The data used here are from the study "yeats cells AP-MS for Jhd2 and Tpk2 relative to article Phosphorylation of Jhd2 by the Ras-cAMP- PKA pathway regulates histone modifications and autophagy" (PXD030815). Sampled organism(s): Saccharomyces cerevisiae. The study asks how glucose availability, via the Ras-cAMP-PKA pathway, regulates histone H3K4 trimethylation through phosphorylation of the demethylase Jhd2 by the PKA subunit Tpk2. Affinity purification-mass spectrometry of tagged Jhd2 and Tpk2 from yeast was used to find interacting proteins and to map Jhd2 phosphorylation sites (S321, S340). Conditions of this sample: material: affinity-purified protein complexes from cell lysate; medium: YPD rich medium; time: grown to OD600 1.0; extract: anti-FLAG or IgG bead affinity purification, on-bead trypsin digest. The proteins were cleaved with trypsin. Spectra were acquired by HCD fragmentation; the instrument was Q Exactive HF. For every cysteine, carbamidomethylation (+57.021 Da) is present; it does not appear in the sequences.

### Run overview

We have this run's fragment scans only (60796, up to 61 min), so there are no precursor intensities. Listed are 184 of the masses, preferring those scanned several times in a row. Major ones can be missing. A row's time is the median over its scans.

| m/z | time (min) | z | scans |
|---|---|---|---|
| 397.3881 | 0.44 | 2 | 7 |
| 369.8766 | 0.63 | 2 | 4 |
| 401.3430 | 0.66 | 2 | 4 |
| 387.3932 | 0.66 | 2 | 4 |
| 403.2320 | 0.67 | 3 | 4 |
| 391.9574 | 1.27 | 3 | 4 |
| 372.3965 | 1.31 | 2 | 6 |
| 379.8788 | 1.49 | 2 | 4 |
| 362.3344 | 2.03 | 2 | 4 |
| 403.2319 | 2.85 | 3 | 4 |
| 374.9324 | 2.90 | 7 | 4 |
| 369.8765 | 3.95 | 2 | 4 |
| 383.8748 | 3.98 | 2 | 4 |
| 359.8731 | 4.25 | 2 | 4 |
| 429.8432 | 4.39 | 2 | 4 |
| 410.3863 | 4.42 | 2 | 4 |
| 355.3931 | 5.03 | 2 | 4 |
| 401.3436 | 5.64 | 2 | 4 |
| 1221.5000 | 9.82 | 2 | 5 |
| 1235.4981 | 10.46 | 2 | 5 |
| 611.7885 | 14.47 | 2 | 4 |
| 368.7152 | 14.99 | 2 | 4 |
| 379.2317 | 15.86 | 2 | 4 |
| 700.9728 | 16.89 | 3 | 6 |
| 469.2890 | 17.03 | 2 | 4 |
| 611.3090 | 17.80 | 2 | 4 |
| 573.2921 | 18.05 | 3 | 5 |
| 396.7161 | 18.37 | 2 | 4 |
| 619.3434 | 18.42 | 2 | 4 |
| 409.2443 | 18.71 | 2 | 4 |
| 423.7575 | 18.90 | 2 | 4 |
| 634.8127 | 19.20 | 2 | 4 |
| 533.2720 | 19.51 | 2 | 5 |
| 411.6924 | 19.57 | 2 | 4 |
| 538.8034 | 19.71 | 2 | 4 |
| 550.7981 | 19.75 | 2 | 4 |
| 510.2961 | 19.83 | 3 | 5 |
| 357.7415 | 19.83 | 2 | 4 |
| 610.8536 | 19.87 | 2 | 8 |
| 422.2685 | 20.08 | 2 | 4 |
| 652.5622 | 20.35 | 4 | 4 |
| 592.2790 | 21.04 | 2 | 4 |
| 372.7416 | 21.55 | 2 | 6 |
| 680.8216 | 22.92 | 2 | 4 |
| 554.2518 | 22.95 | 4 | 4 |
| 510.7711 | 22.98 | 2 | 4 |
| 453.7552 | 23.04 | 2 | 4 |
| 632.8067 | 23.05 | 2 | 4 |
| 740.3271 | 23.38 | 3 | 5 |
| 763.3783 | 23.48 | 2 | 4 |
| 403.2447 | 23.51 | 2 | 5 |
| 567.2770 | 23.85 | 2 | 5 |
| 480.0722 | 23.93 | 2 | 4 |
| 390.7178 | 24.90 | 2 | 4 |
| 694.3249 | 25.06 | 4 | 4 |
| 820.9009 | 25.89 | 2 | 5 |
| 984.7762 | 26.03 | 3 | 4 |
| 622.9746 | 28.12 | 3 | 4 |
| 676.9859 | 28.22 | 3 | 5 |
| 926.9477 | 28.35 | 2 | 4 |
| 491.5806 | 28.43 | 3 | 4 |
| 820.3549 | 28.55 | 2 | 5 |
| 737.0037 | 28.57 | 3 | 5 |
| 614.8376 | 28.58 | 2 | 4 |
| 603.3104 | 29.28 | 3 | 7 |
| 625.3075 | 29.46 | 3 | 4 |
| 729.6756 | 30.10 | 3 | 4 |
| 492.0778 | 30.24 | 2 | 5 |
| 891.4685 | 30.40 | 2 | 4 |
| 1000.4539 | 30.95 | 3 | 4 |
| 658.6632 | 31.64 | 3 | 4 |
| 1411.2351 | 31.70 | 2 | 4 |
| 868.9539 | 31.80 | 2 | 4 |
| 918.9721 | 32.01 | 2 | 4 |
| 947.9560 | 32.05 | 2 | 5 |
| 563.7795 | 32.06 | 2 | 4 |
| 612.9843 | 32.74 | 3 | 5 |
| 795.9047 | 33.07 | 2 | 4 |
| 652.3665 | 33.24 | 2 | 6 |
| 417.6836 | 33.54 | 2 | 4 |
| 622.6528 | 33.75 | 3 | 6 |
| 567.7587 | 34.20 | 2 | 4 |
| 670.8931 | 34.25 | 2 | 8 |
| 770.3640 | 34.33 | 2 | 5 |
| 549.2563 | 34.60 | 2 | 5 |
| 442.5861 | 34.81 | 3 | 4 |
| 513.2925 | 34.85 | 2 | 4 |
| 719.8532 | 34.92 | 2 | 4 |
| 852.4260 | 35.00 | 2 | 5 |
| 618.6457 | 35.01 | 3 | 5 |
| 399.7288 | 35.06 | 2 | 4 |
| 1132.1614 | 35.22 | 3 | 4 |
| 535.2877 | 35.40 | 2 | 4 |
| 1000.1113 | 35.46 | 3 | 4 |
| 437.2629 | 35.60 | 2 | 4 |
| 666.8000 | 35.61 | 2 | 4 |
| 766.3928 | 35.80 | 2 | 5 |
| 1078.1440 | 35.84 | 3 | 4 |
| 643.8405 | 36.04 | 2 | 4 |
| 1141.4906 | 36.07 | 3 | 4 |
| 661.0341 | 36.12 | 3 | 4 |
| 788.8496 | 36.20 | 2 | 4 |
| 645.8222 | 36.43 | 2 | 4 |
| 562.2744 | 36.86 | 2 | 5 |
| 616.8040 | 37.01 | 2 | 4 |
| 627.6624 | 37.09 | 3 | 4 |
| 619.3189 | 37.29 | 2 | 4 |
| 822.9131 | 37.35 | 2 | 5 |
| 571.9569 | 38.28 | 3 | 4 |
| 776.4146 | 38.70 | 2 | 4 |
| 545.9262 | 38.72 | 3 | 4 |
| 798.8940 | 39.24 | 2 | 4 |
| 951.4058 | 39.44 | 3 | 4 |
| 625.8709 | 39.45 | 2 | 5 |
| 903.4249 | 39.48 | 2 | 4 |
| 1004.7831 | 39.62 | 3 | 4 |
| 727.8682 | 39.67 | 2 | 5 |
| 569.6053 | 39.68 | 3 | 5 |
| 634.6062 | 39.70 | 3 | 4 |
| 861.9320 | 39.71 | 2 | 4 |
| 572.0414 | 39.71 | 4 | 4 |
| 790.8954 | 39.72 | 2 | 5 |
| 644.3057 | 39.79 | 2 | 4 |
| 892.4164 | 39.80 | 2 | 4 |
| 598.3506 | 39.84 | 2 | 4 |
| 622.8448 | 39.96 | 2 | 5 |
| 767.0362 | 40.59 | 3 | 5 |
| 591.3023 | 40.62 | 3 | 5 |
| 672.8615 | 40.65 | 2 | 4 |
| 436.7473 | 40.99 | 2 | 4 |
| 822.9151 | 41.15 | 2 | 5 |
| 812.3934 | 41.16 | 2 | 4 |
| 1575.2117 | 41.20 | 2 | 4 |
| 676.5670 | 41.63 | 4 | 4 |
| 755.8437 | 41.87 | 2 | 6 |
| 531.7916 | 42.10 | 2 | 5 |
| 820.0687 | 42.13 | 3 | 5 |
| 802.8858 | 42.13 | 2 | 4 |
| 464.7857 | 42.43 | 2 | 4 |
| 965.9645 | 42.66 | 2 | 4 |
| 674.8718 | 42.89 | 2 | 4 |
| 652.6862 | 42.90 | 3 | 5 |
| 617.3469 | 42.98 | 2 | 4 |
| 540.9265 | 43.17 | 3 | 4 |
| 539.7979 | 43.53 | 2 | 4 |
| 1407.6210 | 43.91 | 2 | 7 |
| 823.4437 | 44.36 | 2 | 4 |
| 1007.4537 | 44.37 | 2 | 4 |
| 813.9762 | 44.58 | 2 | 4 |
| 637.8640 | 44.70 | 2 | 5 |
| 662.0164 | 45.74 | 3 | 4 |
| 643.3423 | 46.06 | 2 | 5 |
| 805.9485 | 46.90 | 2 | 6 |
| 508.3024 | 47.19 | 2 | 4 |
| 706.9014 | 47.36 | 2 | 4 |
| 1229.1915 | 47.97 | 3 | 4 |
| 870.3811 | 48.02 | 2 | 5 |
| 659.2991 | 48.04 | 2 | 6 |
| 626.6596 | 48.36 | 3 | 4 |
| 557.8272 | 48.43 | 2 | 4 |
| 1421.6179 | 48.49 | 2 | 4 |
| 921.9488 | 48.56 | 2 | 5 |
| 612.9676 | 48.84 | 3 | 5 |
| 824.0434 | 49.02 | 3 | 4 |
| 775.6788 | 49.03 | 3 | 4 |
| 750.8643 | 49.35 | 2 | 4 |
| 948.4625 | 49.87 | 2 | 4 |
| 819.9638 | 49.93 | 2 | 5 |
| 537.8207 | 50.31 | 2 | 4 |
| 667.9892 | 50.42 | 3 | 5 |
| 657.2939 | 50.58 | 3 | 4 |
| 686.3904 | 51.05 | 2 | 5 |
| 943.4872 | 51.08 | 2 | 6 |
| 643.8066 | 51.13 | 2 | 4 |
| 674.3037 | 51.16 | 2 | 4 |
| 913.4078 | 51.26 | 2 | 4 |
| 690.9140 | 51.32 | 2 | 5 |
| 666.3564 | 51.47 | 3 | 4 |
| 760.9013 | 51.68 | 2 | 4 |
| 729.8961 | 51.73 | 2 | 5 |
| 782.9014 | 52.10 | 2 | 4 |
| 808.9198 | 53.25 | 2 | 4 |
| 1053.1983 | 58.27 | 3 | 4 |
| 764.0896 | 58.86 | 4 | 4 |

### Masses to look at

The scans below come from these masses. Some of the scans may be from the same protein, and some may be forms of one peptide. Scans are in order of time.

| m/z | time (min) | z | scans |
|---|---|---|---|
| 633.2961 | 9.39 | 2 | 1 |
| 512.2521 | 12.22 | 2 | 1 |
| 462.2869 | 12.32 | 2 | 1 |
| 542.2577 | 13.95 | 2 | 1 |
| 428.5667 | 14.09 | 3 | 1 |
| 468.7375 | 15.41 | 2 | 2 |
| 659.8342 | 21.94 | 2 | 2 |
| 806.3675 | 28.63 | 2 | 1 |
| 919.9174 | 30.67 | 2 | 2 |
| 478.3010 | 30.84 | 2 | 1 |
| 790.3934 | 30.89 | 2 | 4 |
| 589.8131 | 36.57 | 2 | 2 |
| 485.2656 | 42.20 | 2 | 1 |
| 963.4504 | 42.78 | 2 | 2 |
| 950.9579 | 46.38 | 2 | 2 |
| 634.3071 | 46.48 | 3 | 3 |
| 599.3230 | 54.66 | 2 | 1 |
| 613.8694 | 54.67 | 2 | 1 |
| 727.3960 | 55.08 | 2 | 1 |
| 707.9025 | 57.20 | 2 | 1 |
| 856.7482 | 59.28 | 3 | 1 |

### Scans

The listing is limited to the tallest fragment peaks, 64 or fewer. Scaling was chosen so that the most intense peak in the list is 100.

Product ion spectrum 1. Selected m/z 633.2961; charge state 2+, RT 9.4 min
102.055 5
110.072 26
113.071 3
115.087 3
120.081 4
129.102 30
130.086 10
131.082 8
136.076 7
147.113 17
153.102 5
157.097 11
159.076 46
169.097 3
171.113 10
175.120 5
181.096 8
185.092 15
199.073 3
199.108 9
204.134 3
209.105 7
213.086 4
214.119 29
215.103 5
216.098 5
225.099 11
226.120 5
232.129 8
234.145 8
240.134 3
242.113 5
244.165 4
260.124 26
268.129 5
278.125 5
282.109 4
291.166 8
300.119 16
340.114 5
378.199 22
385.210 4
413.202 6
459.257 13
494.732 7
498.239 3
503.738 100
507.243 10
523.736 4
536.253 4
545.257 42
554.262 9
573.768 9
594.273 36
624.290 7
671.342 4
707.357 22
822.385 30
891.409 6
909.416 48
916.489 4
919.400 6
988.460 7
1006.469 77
Possible identities:
1) TGTPSDLSESGSK (confidence 0.99)
Source protein: Ribonucleases P/MRP protein subunit POP1 (POP1, P41812)
Interpreted peaks: imm(E) (102.055), y1-H2O (129.102), y1-NH3 (130.086), a2 (131.082), y1 (147.113), internal-PS-CO (157.097), b2 (159.076), internal-TP-CO (171.113), internal-TP-H2O (181.096), internal-PS (185.092), internal-TP (199.108), a3 (232.129), y2 (234.145), b3-H2O (242.113), b3 (260.124), internal-PSD-H2O (282.109), y3 (291.166), internal-PSD (300.119), y4 (378.199), internal-PSDL (413.202), y10-H2O 2+ (494.732), y10 2+ (503.738), y5 (507.243), y11-H2O 2+ (545.257), y11 2+ (554.262), y12-H2O 2+ (573.768), y6 (594.273), parent-H2O 2+ (624.290), y7 (707.357), y8 (822.385), y9-H2O (891.409), y9 (909.416), y10-H2O (988.460), y10 (1006.469)

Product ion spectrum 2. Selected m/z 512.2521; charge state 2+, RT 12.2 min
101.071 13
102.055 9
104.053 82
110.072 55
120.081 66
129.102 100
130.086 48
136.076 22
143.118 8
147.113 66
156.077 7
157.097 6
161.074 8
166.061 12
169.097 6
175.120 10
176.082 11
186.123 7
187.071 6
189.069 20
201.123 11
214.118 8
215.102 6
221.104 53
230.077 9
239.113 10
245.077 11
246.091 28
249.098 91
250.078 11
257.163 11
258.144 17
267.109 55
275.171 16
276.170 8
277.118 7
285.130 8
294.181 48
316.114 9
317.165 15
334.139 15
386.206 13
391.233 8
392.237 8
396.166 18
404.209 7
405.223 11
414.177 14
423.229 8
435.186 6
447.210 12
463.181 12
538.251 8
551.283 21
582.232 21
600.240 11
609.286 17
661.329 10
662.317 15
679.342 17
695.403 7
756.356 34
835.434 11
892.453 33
Possible identities:
1) MGGVQFEQK (confidence 0.99)
Source protein: Serine/threonine-protein phosphatase T (PPT1, P53043)
Interpreted peaks: imm(Q) (101.071), imm(E) (102.055), imm(M) (104.053), imm(F) (120.081), y1-H2O (129.102), y1-NH3 (130.086), y1 (147.113), a2 (161.074), b2 (189.069), internal-GGV (214.118), b3 (246.091), y2-H2O (257.163), y2-NH3 (258.144), y2 (275.171), y3-H2O (386.206), y4 (551.283), y5-H2O (661.329), y5-NH3 (662.317), y5 (679.342), y7 (835.434), y8 (892.453)

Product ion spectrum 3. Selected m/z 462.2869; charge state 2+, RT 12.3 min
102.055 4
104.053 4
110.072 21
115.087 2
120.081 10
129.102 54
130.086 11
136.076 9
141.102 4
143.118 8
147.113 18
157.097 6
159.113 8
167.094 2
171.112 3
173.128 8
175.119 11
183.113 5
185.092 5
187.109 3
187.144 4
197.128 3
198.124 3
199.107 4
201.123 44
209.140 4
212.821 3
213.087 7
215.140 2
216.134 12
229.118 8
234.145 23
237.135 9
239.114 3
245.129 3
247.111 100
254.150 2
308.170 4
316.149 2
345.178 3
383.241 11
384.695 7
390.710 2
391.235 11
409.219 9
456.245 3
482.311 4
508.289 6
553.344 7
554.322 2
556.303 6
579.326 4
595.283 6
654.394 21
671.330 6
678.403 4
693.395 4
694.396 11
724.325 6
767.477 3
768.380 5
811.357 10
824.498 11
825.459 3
Possible identities:
1) VGITAVHVK (confidence 0.99)
Source protein: Small ribosomal subunit protein uS11A (RPS14A, P06367) (or a close relative)
Interpreted peaks: imm(H) (110.072), a2 (129.102), y1-NH3 (130.086), y1 (147.113), b2 (157.097), internal-AVH (308.170), y3 (383.241), internal-TAVH (409.219), y4 (482.311), y5 (553.344), y6 (654.394), y7 (767.477), y8 (824.498)

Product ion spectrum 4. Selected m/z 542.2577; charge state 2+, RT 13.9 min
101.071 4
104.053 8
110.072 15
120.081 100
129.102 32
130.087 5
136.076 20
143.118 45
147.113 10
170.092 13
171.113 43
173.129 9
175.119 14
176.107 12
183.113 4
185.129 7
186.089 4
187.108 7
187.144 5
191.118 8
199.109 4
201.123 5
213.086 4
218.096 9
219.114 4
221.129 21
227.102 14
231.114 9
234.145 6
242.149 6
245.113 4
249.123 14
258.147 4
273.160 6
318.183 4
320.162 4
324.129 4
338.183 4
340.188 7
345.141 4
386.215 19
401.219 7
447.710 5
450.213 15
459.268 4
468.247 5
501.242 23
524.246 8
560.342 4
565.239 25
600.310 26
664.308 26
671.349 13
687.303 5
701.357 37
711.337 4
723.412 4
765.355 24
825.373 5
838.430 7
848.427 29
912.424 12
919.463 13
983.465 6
Possible identities:
1) NMSQEFISK (confidence 0.90)
Source protein: Serine/threonine-protein phosphatase T (PPT1, P53043)
Interpreted peaks: imm(Q) (101.071), imm(M) (104.053), imm(F) (120.081), y1-H2O (129.102), y1-NH3 (130.087), y1 (147.113), a2 (218.096), y2 (234.145), y7 (838.430)

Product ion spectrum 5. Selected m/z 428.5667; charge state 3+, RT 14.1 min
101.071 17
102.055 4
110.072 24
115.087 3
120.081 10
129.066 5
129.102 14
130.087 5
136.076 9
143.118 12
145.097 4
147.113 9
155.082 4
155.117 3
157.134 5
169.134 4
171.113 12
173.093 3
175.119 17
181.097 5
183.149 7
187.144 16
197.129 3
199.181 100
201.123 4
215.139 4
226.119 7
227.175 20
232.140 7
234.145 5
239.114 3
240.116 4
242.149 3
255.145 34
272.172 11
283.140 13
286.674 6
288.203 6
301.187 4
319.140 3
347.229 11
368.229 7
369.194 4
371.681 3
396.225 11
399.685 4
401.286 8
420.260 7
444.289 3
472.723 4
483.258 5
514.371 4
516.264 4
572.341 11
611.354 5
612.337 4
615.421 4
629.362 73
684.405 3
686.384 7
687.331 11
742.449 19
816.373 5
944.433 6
Possible identities:
1) IILGAEGNFHGR (confidence 0.95)
Source protein: Ornithine aminotransferase (CAR2, P07991)
Interpreted peaks: imm(E) (102.055), imm(H) (110.072), imm(F) (120.081), y1 (175.119), a2 (199.181), b2 (227.175), y2 (232.140), internal-LGA (242.149), internal-GNF (319.140), y7-H2O 2+ (399.685), y9 2+ (472.723), y4 (516.264), y6 (687.331), y7 (816.373), y9 (944.433)

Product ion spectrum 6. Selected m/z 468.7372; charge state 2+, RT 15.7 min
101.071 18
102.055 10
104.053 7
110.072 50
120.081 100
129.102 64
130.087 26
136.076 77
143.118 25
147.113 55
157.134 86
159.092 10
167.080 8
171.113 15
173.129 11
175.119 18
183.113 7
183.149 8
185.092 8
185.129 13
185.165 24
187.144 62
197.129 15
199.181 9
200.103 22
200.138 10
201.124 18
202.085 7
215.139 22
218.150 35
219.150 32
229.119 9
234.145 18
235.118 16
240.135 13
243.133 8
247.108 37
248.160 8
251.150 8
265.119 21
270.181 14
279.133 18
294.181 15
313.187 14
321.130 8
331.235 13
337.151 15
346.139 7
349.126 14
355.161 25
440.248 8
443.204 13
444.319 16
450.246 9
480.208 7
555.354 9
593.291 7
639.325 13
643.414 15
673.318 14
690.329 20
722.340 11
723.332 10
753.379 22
Possible identities:
1) TLELMDSK (confidence 0.99)
Source protein: Ribonucleases P/MRP protein subunit POP1 (POP1, P41812)
Interpreted peaks: imm(E) (102.055), imm(M) (104.053), y1-H2O (129.102), y1-NH3 (130.087), y1 (147.113), a2 (187.144), b2-H2O (197.129), b2 (215.139), y2 (234.145), y4 (480.208), y5 (593.291), y6 (722.340)

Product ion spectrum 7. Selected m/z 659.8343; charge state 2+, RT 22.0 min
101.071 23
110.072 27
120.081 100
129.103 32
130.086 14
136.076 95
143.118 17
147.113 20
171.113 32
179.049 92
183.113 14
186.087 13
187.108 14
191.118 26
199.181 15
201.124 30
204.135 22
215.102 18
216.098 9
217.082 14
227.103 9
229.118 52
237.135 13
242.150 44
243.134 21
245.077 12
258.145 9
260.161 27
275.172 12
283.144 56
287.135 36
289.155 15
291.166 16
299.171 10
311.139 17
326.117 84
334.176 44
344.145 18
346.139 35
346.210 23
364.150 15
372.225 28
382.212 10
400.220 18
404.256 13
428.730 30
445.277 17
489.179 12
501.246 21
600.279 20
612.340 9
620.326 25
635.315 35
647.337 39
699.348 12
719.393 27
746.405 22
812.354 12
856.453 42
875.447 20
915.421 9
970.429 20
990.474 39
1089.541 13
Possible identities:
1) DTFVHVTDLSGK (confidence 0.99)
Source protein: Small ribosomal subunit protein uS11A (RPS14A, P06367) (or a close relative)
Interpreted peaks: imm(H) (110.072), imm(F) (120.081), y1-H2O (129.103), y1-NH3 (130.086), y1 (147.113), y2-NH3 (187.108), y2 (204.135), b2 (217.082), internal-LSG (258.145), y3 (291.166), b3-H2O (346.139), b3 (364.150), y8 2+ (428.730), b5 (600.279), y6 (620.326), b6 (699.348), y7 (719.393), y8 (856.453), b8 (915.421)

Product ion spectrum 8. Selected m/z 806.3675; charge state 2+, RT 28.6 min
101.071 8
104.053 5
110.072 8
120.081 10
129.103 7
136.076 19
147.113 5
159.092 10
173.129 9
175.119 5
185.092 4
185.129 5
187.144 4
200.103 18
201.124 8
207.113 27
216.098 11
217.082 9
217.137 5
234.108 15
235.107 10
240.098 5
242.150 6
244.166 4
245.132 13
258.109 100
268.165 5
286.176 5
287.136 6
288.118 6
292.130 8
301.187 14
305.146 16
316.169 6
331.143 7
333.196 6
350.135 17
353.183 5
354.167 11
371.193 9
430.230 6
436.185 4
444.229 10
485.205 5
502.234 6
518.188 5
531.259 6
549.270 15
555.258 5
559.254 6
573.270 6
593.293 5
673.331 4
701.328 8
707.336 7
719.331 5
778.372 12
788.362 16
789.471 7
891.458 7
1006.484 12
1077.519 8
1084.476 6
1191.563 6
Possible identities:
1) SFDANADLANYEGPK (confidence 0.99)
Source protein: Serine/threonine-protein phosphatase T (PPT1, P53043)
Interpreted peaks: imm(F) (120.081), y1-H2O (129.103), imm(Y) (136.076), y1 (147.113), a2 (207.113), b2 (235.107), y2 (244.166), y3 (301.187), b3 (350.135), internal-ADLA (371.193), y4 (430.230), b5-NH3 (518.188), y5 (593.293), y6 (707.336), y7 (778.372), y8 (891.458), y9 (1006.484), y10 (1077.519), y11 (1191.563)

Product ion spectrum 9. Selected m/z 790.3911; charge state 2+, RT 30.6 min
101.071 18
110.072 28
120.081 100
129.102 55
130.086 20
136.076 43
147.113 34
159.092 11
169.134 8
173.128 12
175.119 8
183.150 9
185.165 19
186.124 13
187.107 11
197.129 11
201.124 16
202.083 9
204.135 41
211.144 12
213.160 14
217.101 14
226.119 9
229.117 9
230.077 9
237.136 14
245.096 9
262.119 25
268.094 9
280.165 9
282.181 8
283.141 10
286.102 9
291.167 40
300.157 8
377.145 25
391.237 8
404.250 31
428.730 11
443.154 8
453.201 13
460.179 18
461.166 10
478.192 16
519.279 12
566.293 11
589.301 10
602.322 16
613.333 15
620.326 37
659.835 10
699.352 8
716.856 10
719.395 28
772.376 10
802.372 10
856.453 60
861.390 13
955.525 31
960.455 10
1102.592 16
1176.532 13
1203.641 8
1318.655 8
Against scan 7, the neutral mass is about 261.11 Da heavier. Shared peaks include scan 7's y1, y2, y3, y6, y7, y8 and y8 2+. Shifted by that mass: scan 7's b2 to 478.192 (b4 here), b5 to 861.390 (b7 here), b6 to 960.455 (b8 here), b8 to 1176.532 (b10 here).
Possible identities:
1) FNDTFVHVTDLSGK (confidence 0.99)
Source protein: Small ribosomal subunit protein uS11A (RPS14A, P06367) (or a close relative)
Interpreted peaks: imm(H) (110.072), imm(F) (120.081), y1-H2O (129.102), y1-NH3 (130.086), y1 (147.113), internal-VT-CO (173.128), y2-H2O (186.124), y2-NH3 (187.107), internal-VT (201.124), internal-ND-CO (202.083), y2 (204.135), internal-DL (229.117), internal-ND (230.077), internal-VH (237.136), b2 (262.119), y3 (291.167), b3 (377.145), y4 (404.250), y8 2+ (428.730), b4-H2O (460.179), b4-NH3 (461.166), b4 (478.192), y5 (519.279), y11 2+ (602.322), y6 (620.326), y12 2+ (659.835), y13 2+ (716.856), y7 (719.395), y8 (856.453), b7 (861.390), y9 (955.525), b8 (960.455), y10 (1102.592), b10 (1176.532), y11 (1203.641), y12 (1318.655)

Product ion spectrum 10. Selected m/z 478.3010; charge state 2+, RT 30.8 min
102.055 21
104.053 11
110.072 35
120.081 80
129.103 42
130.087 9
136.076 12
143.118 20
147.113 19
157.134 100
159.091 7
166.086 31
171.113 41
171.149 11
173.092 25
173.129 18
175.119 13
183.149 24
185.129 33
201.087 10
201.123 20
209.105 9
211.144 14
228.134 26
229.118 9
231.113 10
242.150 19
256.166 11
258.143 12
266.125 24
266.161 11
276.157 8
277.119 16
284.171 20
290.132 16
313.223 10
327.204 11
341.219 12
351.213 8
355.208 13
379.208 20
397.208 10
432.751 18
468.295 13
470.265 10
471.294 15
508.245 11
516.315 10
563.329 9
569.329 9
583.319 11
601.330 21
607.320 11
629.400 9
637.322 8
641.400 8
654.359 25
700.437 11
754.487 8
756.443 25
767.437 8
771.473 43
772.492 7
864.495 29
Possible identities:
1) AIAALEVIR (confidence 0.99)
Source protein: Ornithine aminotransferase (CAR2, P07991)
Interpreted peaks: imm(E) (102.055), a2 (157.134), y1 (175.119), b2 (185.129), b3 (256.166), b4 (327.204), y4 (516.315), b6 (569.329), y5 (629.400), y6 (700.437), y7 (771.473)

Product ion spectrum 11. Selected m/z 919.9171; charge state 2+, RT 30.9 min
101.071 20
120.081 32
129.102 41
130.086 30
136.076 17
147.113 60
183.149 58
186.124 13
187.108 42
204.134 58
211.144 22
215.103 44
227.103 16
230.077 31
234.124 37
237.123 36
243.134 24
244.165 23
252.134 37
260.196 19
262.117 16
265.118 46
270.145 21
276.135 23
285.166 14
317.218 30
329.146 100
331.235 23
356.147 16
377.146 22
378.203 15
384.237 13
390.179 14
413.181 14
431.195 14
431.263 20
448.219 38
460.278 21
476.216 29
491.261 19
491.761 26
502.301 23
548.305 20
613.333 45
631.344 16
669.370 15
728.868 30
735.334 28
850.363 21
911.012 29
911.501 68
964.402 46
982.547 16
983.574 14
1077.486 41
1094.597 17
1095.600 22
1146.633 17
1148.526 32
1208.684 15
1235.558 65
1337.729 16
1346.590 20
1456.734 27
Possible identities:
1) VDNFQSALNDCDEAIK (confidence 0.99)
Source protein: Serine/threonine-protein phosphatase T (PPT1, P53043)
Interpreted peaks: imm(Q) (101.071), imm(F) (120.081), y1-H2O (129.102), y1-NH3 (130.086), y1 (147.113), a2 (187.108), b2 (215.103), y2 (260.196), b3 (329.146), y3 (331.235), internal-DNF (377.146), internal-NFQ (390.179), a4 (448.219), y4 (460.278), b4 (476.216), y6 (735.334), y7 (850.363), y8 (964.402), y9 (1077.486), y10 (1148.526), y11 (1235.558), y12-NH3 (1346.590)

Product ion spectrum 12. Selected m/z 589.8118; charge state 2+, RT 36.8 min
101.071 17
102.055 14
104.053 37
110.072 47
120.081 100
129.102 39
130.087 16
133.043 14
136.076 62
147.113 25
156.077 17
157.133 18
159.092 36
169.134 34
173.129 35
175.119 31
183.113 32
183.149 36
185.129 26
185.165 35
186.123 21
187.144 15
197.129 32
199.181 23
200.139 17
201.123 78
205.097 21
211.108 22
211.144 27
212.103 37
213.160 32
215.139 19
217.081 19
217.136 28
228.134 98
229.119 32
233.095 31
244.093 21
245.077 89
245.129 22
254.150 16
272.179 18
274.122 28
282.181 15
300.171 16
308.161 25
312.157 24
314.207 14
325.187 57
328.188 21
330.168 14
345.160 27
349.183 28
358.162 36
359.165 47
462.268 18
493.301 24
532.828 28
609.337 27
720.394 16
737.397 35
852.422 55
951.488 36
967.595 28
Possible identities:
1) LNVDQFISSR (confidence 0.99)
Source protein: Ribonucleases P/MRP protein subunit POP1 (POP1, P41812)
Interpreted peaks: imm(Q) (101.071), imm(F) (120.081), y1 (175.119), a2 (200.139), b2-NH3 (211.108), b2 (228.134), y3 (349.183), y4 (462.268), y5 (609.337), y6 (737.397), y7 (852.422), y8 (951.488)

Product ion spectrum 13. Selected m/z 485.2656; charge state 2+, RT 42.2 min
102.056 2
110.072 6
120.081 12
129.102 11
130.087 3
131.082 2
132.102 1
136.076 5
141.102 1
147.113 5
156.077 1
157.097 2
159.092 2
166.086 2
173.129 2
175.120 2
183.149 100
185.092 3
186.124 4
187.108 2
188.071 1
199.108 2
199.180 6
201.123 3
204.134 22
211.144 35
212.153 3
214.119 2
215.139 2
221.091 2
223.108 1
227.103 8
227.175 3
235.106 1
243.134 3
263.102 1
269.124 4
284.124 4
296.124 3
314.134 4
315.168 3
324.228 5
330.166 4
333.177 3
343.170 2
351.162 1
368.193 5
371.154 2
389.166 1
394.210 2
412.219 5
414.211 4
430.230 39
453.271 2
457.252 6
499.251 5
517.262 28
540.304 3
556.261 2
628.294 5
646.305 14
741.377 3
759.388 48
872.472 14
Possible identities:
1) PILESPEGK (confidence 0.99)
Source protein: Ornithine aminotransferase (CAR2, P07991)
Interpreted peaks: imm(E) (102.056), y1-H2O (129.102), y1-NH3 (130.087), y1 (147.113), internal-SP-CO (157.097), a2 (183.149), internal-SP (185.092), y2-H2O (186.124), y2-NH3 (187.108), internal-PE-CO (199.108), internal-IL-CO (199.180), y2 (204.134), b2 (211.144), internal-LE-CO (215.139), internal-PE (227.103), internal-IL (227.175), internal-LE (243.134), internal-PEG (284.124), internal-ESP-H2O (296.124), internal-ESP (314.134), y3-H2O (315.168), b3 (324.228), internal-LES (330.166), y3 (333.177), internal-SPEG (371.154), y4-H2O (412.219), y4 (430.230), b4 (453.271), y5-H2O (499.251), y5 (517.262), b5 (540.304), y6-H2O (628.294), y6 (646.305), y7-H2O (741.377), y7 (759.388), y8 (872.472)

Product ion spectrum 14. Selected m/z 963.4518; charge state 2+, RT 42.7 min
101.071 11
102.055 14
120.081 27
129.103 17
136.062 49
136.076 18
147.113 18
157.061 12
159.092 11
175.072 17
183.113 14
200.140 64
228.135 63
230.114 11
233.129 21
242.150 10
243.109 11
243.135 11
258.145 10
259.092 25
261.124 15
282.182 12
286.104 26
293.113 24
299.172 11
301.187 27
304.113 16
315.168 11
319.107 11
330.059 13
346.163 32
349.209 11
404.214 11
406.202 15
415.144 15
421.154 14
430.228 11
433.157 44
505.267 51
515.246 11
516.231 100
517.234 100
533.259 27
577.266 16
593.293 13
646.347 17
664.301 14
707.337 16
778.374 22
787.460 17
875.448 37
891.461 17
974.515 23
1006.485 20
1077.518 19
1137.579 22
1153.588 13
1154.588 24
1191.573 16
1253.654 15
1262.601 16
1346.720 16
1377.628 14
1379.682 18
Compared with scan 8, the neutral mass is about 314.17 Da heavier. Recurring here: that scan's y4, y5, y6, y7, y8, y9, y10 and y11. Shifted by that mass: that scan's b3 to 664.301 (b6 here).
Possible identities:
1) NLSSFDANADLANYEGPK (confidence 0.99)
Source protein: Serine/threonine-protein phosphatase T (PPT1, P53043)
Interpreted peaks: imm(E) (102.055), imm(F) (120.081), y1-H2O (129.103), imm(Y) (136.076), y1 (147.113), a2 (200.140), b2 (228.135), internal-LAN (299.172), y3 (301.187), b3 (315.168), y4 (430.228), y5 (593.293), b6 (664.301), y6 (707.337), y7 (778.374), y8 (891.461), y9 (1006.485), y10 (1077.518), y11 (1191.573), y12 (1262.601), y13 (1377.628)

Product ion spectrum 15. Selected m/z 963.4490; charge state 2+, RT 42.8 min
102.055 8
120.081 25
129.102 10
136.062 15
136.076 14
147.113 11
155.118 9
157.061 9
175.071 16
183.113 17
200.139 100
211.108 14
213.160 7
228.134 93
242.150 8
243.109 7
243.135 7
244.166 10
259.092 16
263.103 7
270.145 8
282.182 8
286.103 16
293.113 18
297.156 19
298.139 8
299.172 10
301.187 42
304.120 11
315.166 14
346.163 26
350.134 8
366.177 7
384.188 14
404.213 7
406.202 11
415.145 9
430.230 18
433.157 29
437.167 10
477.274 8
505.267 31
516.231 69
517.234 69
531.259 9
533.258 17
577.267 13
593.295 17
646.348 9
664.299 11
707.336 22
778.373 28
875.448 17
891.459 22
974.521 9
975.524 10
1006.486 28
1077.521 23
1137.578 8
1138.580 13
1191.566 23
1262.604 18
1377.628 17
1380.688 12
Same precursor as scan 14 and at about the same time. Shared peaks include that scan's y6, y7, y8, y9, y10, y11, y12 and y13.
Possible identities:
1) NLSSFDANADLANYEGPK (confidence 0.99)
Source protein: Serine/threonine-protein phosphatase T (PPT1, P53043)
Interpreted peaks: imm(E) (102.055), imm(F) (120.081), y1-H2O (129.102), imm(Y) (136.076), y1 (147.113), internal-SS-H2O (157.061), internal-SS (175.071), a2 (200.139), b2-NH3 (211.108), b2 (228.134), y2 (244.166), internal-FD (263.103), internal-YE (293.113), b3-H2O (297.156), b3-NH3 (298.139), internal-LAN (299.172), y3 (301.187), b3 (315.166), internal-SFD (350.134), b4-H2O (384.188), y4 (430.230), internal-SSFD (437.167), b5-H2O (531.259), y5 (593.295), b6 (664.299), y6 (707.336), y7 (778.373), y8 (891.459), y9 (1006.486), y10 (1077.521), y11 (1191.566), y12 (1262.604), y13 (1377.628)

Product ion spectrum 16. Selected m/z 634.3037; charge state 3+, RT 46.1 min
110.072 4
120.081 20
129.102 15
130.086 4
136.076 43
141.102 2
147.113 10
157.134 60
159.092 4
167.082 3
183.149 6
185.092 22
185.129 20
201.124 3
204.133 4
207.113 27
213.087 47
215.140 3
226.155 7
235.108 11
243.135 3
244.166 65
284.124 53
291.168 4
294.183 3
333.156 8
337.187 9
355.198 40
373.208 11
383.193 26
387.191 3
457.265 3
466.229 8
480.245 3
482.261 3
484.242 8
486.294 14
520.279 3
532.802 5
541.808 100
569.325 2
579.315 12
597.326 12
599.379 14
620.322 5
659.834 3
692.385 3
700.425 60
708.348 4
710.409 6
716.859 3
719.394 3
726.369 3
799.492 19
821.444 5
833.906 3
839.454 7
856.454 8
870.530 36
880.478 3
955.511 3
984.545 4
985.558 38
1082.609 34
Compared with scan 9, this peptide measures about 321.12 Da heavier. Recurring here: that scan's y2, y3, y6, y7, y8, y9, y12 2+ and y13 2+.
Possible identities:
1) YASFNDTFVHVTDLSGK (confidence 0.90)
Source protein: Small ribosomal subunit protein uS11A (RPS14A, P06367) (or a close relative)
Interpreted peaks: imm(H) (110.072), imm(F) (120.081), y1-H2O (129.102), y1-NH3 (130.086), imm(Y) (136.076), y1 (147.113), y2 (204.133), a2 (207.113), b2 (235.108), y3 (291.168), y6 (620.322), y12 2+ (659.834), y13-NH3 2+ (708.348), y13 2+ (716.859), y7 (719.394), y15 2+ (833.906), y8 (856.454), y9 (955.511)

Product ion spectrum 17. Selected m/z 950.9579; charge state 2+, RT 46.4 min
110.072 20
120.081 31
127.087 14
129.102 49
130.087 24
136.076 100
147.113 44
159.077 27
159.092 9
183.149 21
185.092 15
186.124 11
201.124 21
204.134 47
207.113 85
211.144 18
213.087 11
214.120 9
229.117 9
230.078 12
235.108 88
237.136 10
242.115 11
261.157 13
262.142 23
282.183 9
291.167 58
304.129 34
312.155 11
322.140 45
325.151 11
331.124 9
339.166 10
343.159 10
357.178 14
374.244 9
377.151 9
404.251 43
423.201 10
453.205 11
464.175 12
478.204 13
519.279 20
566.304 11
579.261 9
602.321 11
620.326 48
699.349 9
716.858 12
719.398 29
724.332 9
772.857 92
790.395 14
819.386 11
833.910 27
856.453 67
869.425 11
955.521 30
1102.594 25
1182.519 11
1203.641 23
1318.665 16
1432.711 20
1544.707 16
The same neutral mass as scan 16, in a different charge state and at about the same time. Recurring here: that scan's y2, y3, y6, y7, y8, y9, y13 2+ and y15 2+.
Possible identities:
1) YASFNDTFVHVTDLSGK (confidence 0.99)
Source protein: Small ribosomal subunit protein uS11A (RPS14A, P06367) (or a close relative)
Interpreted peaks: imm(H) (110.072), imm(F) (120.081), y1-H2O (129.102), y1-NH3 (130.087), imm(Y) (136.076), y1 (147.113), internal-AS (159.077), y2-H2O (186.124), internal-VT (201.124), y2 (204.134), a2 (207.113), internal-DL (229.117), internal-ND (230.078), b2 (235.108), internal-VH (237.136), y3 (291.167), b3-H2O (304.129), b3 (322.140), internal-NDT (331.124), y4 (404.251), internal-SFND (464.175), y5 (519.279), y11 2+ (602.321), y6 (620.326), y13 2+ (716.858), y7 (719.398), y14 2+ (790.395), y15 2+ (833.910), y8 (856.453), y16 2+ (869.425), y9 (955.521), y10 (1102.594), b10 (1182.519), y11 (1203.641), y12 (1318.665), y13 (1432.711)

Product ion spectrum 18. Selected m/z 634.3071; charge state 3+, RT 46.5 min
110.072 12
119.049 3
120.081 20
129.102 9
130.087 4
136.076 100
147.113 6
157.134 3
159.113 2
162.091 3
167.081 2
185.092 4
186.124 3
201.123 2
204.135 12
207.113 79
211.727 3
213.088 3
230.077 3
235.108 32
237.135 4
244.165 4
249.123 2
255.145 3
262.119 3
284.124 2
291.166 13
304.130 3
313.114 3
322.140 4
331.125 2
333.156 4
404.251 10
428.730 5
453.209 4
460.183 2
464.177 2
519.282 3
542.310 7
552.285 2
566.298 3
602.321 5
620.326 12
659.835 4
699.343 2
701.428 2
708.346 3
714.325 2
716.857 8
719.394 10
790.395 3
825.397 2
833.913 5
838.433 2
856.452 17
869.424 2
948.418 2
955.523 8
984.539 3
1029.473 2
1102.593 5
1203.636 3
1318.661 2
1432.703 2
The same neutral mass as scan 17, at another charge and at about the same time. Shared peaks include that scan's y11, y11 2+, y12, y13, y13 2+, y14 2+, y15 2+ and y16 2+.
Possible identities:
1) YASFNDTFVHVTDLSGK (confidence 0.99)
Source protein: Small ribosomal subunit protein uS11A (RPS14A, P06367) (or a close relative)
Interpreted peaks: imm(H) (110.072), imm(F) (120.081), y1-H2O (129.102), y1-NH3 (130.087), imm(Y) (136.076), y1 (147.113), y2-H2O (186.124), internal-VT (201.123), y2 (204.135), a2 (207.113), internal-ND (230.077), b2 (235.108), internal-VH (237.135), internal-TF (249.123), internal-FN (262.119), y3 (291.166), b3-H2O (304.130), internal-NDT-H2O (313.114), b3 (322.140), internal-NDT (331.125), y4 (404.251), y8 2+ (428.730), internal-HVTD (453.209), internal-SFND (464.177), y5 (519.282), y11 2+ (602.321), y6 (620.326), y12 2+ (659.835), y13-NH3 2+ (708.346), y13 2+ (716.857), y7 (719.394), y14 2+ (790.395), y15-NH3 2+ (825.397), y15 2+ (833.913), y8 (856.452), y16 2+ (869.424), y9 (955.523), y10 (1102.593), y11 (1203.636), y12 (1318.661), y13 (1432.703)

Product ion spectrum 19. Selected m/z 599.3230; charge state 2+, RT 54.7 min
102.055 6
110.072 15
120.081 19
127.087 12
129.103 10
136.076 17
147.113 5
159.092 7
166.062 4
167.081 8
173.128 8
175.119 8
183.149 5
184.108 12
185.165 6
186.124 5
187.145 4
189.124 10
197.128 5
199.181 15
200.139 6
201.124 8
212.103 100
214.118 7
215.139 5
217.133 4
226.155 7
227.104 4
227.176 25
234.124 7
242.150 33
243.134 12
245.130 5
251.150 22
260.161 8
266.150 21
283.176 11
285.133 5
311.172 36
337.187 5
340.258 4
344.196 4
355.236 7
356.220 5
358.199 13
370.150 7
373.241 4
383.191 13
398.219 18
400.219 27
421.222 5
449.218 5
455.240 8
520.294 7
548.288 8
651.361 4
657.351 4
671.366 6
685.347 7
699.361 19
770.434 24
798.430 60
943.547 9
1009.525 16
Possible identities:
1) LHFGPFVPNVA (confidence 0.99)
Source protein: Ornithine aminotransferase (CAR2, P07991)
Interpreted peaks: imm(H) (110.072), imm(F) (120.081), y2 (189.124), b2 (251.150), internal-VPN (311.172), internal-PFV (344.196), y4-NH3 (383.191), b3 (398.219), y4 (400.219), internal-FGPF (449.218), b4 (455.240), a6 (671.366), b6 (699.361), a7 (770.434), b7 (798.430), b9 (1009.525)

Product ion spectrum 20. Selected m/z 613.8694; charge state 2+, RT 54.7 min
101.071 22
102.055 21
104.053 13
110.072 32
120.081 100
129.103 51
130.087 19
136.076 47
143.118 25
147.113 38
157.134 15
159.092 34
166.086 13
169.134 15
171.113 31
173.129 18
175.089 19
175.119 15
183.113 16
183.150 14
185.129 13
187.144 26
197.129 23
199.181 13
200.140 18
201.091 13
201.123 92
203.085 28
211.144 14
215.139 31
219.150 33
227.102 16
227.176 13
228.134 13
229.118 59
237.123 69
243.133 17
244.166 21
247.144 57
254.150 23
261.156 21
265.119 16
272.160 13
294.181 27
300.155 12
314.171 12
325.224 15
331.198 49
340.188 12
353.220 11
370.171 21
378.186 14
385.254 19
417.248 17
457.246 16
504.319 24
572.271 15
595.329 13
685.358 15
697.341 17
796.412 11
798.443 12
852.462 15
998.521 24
Possible identities: no peptide assigned

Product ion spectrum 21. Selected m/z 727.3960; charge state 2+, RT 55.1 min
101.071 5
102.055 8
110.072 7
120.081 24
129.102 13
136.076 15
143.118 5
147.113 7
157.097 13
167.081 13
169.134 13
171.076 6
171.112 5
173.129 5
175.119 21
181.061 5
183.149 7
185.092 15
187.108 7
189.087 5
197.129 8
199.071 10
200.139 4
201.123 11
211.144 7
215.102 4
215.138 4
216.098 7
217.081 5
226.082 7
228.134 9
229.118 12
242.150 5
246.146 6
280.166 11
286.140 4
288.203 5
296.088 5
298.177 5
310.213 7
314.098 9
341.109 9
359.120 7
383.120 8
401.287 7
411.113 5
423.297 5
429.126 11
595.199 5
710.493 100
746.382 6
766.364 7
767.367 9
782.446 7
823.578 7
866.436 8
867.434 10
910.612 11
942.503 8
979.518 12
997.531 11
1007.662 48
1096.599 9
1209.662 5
Possible identities:
1) ESDDPSIPLVIIR (confidence 0.99)
Source protein: Ribonucleases P/MRP protein subunit POP1 (POP1, P41812)
Interpreted peaks: a1 (102.055), y1 (175.119), a2 (189.087), b2-H2O (199.071), b2 (217.081), internal-PSI-H2O (280.166), y2 (288.203), internal-PSI (298.177), internal-PLV (310.213), b3-H2O (314.098), y3 (401.287), internal-IPLV (423.297), b4-H2O (429.126), y6 (710.493), y7 (823.578), y8 (910.612), y9 (1007.662)

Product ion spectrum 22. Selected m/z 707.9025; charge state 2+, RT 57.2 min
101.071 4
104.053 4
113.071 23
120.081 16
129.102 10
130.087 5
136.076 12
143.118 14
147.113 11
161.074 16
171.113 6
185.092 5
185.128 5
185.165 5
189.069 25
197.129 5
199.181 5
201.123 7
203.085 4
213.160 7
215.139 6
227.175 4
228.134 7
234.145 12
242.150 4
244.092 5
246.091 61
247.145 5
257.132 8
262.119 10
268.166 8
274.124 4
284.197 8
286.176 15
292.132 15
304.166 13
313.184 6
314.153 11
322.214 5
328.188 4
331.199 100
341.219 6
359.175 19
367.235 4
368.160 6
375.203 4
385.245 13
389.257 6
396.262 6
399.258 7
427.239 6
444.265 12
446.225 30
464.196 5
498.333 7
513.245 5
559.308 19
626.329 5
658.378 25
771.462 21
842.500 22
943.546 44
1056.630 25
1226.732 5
Possible identities:
1) GMGLLTAIVIDPSK (confidence 0.99)
Source protein: Ornithine aminotransferase (CAR2, P07991)
Interpreted peaks: imm(M) (104.053), y1-H2O (129.102), y1-NH3 (130.087), internal-GL-CO (143.118), y1 (147.113), a2 (161.074), internal-GL (171.113), internal-PS (185.092), internal-AI (185.128), internal-IV-CO (185.165), b2 (189.069), internal-LT-H2O (197.129), internal-LL-CO (199.181), internal-IV (213.160), internal-LT (215.139), internal-LL (227.175), y2 (234.145), b3 (246.091), internal-LTA-H2O (268.166), internal-GLL (284.197), internal-LTA (286.176), y3-H2O (313.184), internal-VID (328.188), y3 (331.199), b4 (359.175), internal-GLLT (385.245), internal-LLTA (399.258), y4 (446.225), y5 (559.308), b7-H2O (626.329), y6 (658.378), y7 (771.462), y8 (842.500), y9 (943.546), y10 (1056.630), y12 (1226.732)

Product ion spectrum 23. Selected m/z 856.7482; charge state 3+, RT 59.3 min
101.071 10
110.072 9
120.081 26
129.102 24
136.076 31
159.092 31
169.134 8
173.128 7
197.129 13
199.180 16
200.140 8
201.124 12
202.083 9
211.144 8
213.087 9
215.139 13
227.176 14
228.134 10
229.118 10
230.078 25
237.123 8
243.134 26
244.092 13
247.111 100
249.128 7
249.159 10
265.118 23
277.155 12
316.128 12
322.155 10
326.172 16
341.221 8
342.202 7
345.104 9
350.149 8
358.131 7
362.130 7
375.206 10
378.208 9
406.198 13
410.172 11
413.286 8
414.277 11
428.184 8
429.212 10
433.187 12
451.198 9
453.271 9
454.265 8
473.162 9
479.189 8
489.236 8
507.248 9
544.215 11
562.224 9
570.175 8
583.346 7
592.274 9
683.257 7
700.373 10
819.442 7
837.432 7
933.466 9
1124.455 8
Possible identities:
1) NDDQNLIIETFEAVEHPDIKPM (confidence 0.90)
Source protein: Serine/threonine-protein phosphatase T (PPT1, P53043)
Interpreted peaks: imm(Q) (101.071), imm(H) (110.072), imm(F) (120.081), a2 (202.083), b2 (230.078), y2 (247.111), internal-PDI (326.172), internal-NLI (341.221), b3 (345.104), internal-HPD (350.149), y3 (375.206), internal-PDIK (454.265), b4 (473.162), internal-EHPD (479.189), b5-NH3 (570.175), b6-NH3 (683.257), y6 (700.373), y7 (837.432)

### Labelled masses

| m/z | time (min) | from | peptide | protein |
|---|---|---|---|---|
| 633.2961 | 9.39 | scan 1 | TGTPSDLSESGSK | POP1 |
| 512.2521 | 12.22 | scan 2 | MGGVQFEQK | PPT1 |
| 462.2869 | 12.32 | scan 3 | VGITAVHVK | RPS14A (or a close relative) |
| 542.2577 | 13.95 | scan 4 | NMSQEFISK | PPT1 |
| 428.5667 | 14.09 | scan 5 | IILGAEGNFHGR | CAR2 |
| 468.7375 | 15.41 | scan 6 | TLELMDSK | POP1 |
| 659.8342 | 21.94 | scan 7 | DTFVHVTDLSGK | RPS14A (or a close relative) |
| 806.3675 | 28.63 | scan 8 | SFDANADLANYEGPK | PPT1 |
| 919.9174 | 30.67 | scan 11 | VDNFQSALNDCDEAIK | PPT1 |
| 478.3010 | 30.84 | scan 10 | AIAALEVIR | CAR2 |
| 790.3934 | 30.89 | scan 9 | FNDTFVHVTDLSGK | RPS14A (or a close relative) |
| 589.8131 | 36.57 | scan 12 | LNVDQFISSR | POP1 |
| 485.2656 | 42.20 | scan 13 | PILESPEGK | CAR2 |
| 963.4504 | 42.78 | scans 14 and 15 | NLSSFDANADLANYEGPK | PPT1 |
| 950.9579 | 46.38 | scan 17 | YASFNDTFVHVTDLSGK | RPS14A (or a close relative) |
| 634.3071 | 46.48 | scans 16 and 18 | YASFNDTFVHVTDLSGK | RPS14A (or a close relative) |
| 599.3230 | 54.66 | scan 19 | LHFGPFVPNVA | CAR2 |
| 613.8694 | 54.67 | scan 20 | unassigned | - |
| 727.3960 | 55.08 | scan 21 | ESDDPSIPLVIIR | POP1 |
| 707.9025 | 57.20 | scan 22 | GMGLLTAIVIDPSK | CAR2 |
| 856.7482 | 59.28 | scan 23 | NDDQNLIIETFEAVEHPDIKPM | PPT1 |

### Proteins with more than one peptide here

- Scans 1, 6, 12 and 21: 4 peptides of Ribonucleases P/MRP protein subunit POP1 (POP1, P41812). These scans cover residues 44-66, 537-549 and 680-687 of its 875 residues.
- Scans 2, 4, 8, 11, 14, 15 and 23: 6 peptides of Serine/threonine-protein phosphatase T (PPT1, P53043). These scans cover residues 59-74, 152-169, 189-197, 438-446 and 483-504 of its 513 residues.
- Scans 3, 7, 9, 16, 17 and 18: 4 peptides of Small ribosomal subunit protein uS11A (RPS14A, P06367). These scans cover residues 20-36 and 74-82 of its 137 residues. Each could also come from a close relative.
- Scans 5, 10, 13, 19 and 22: 5 peptides of Ornithine aminotransferase (CAR2, P07991). These scans cover residues 137-148, 164-174, 192-200, 313-321 and 356-369 of its 424 residues.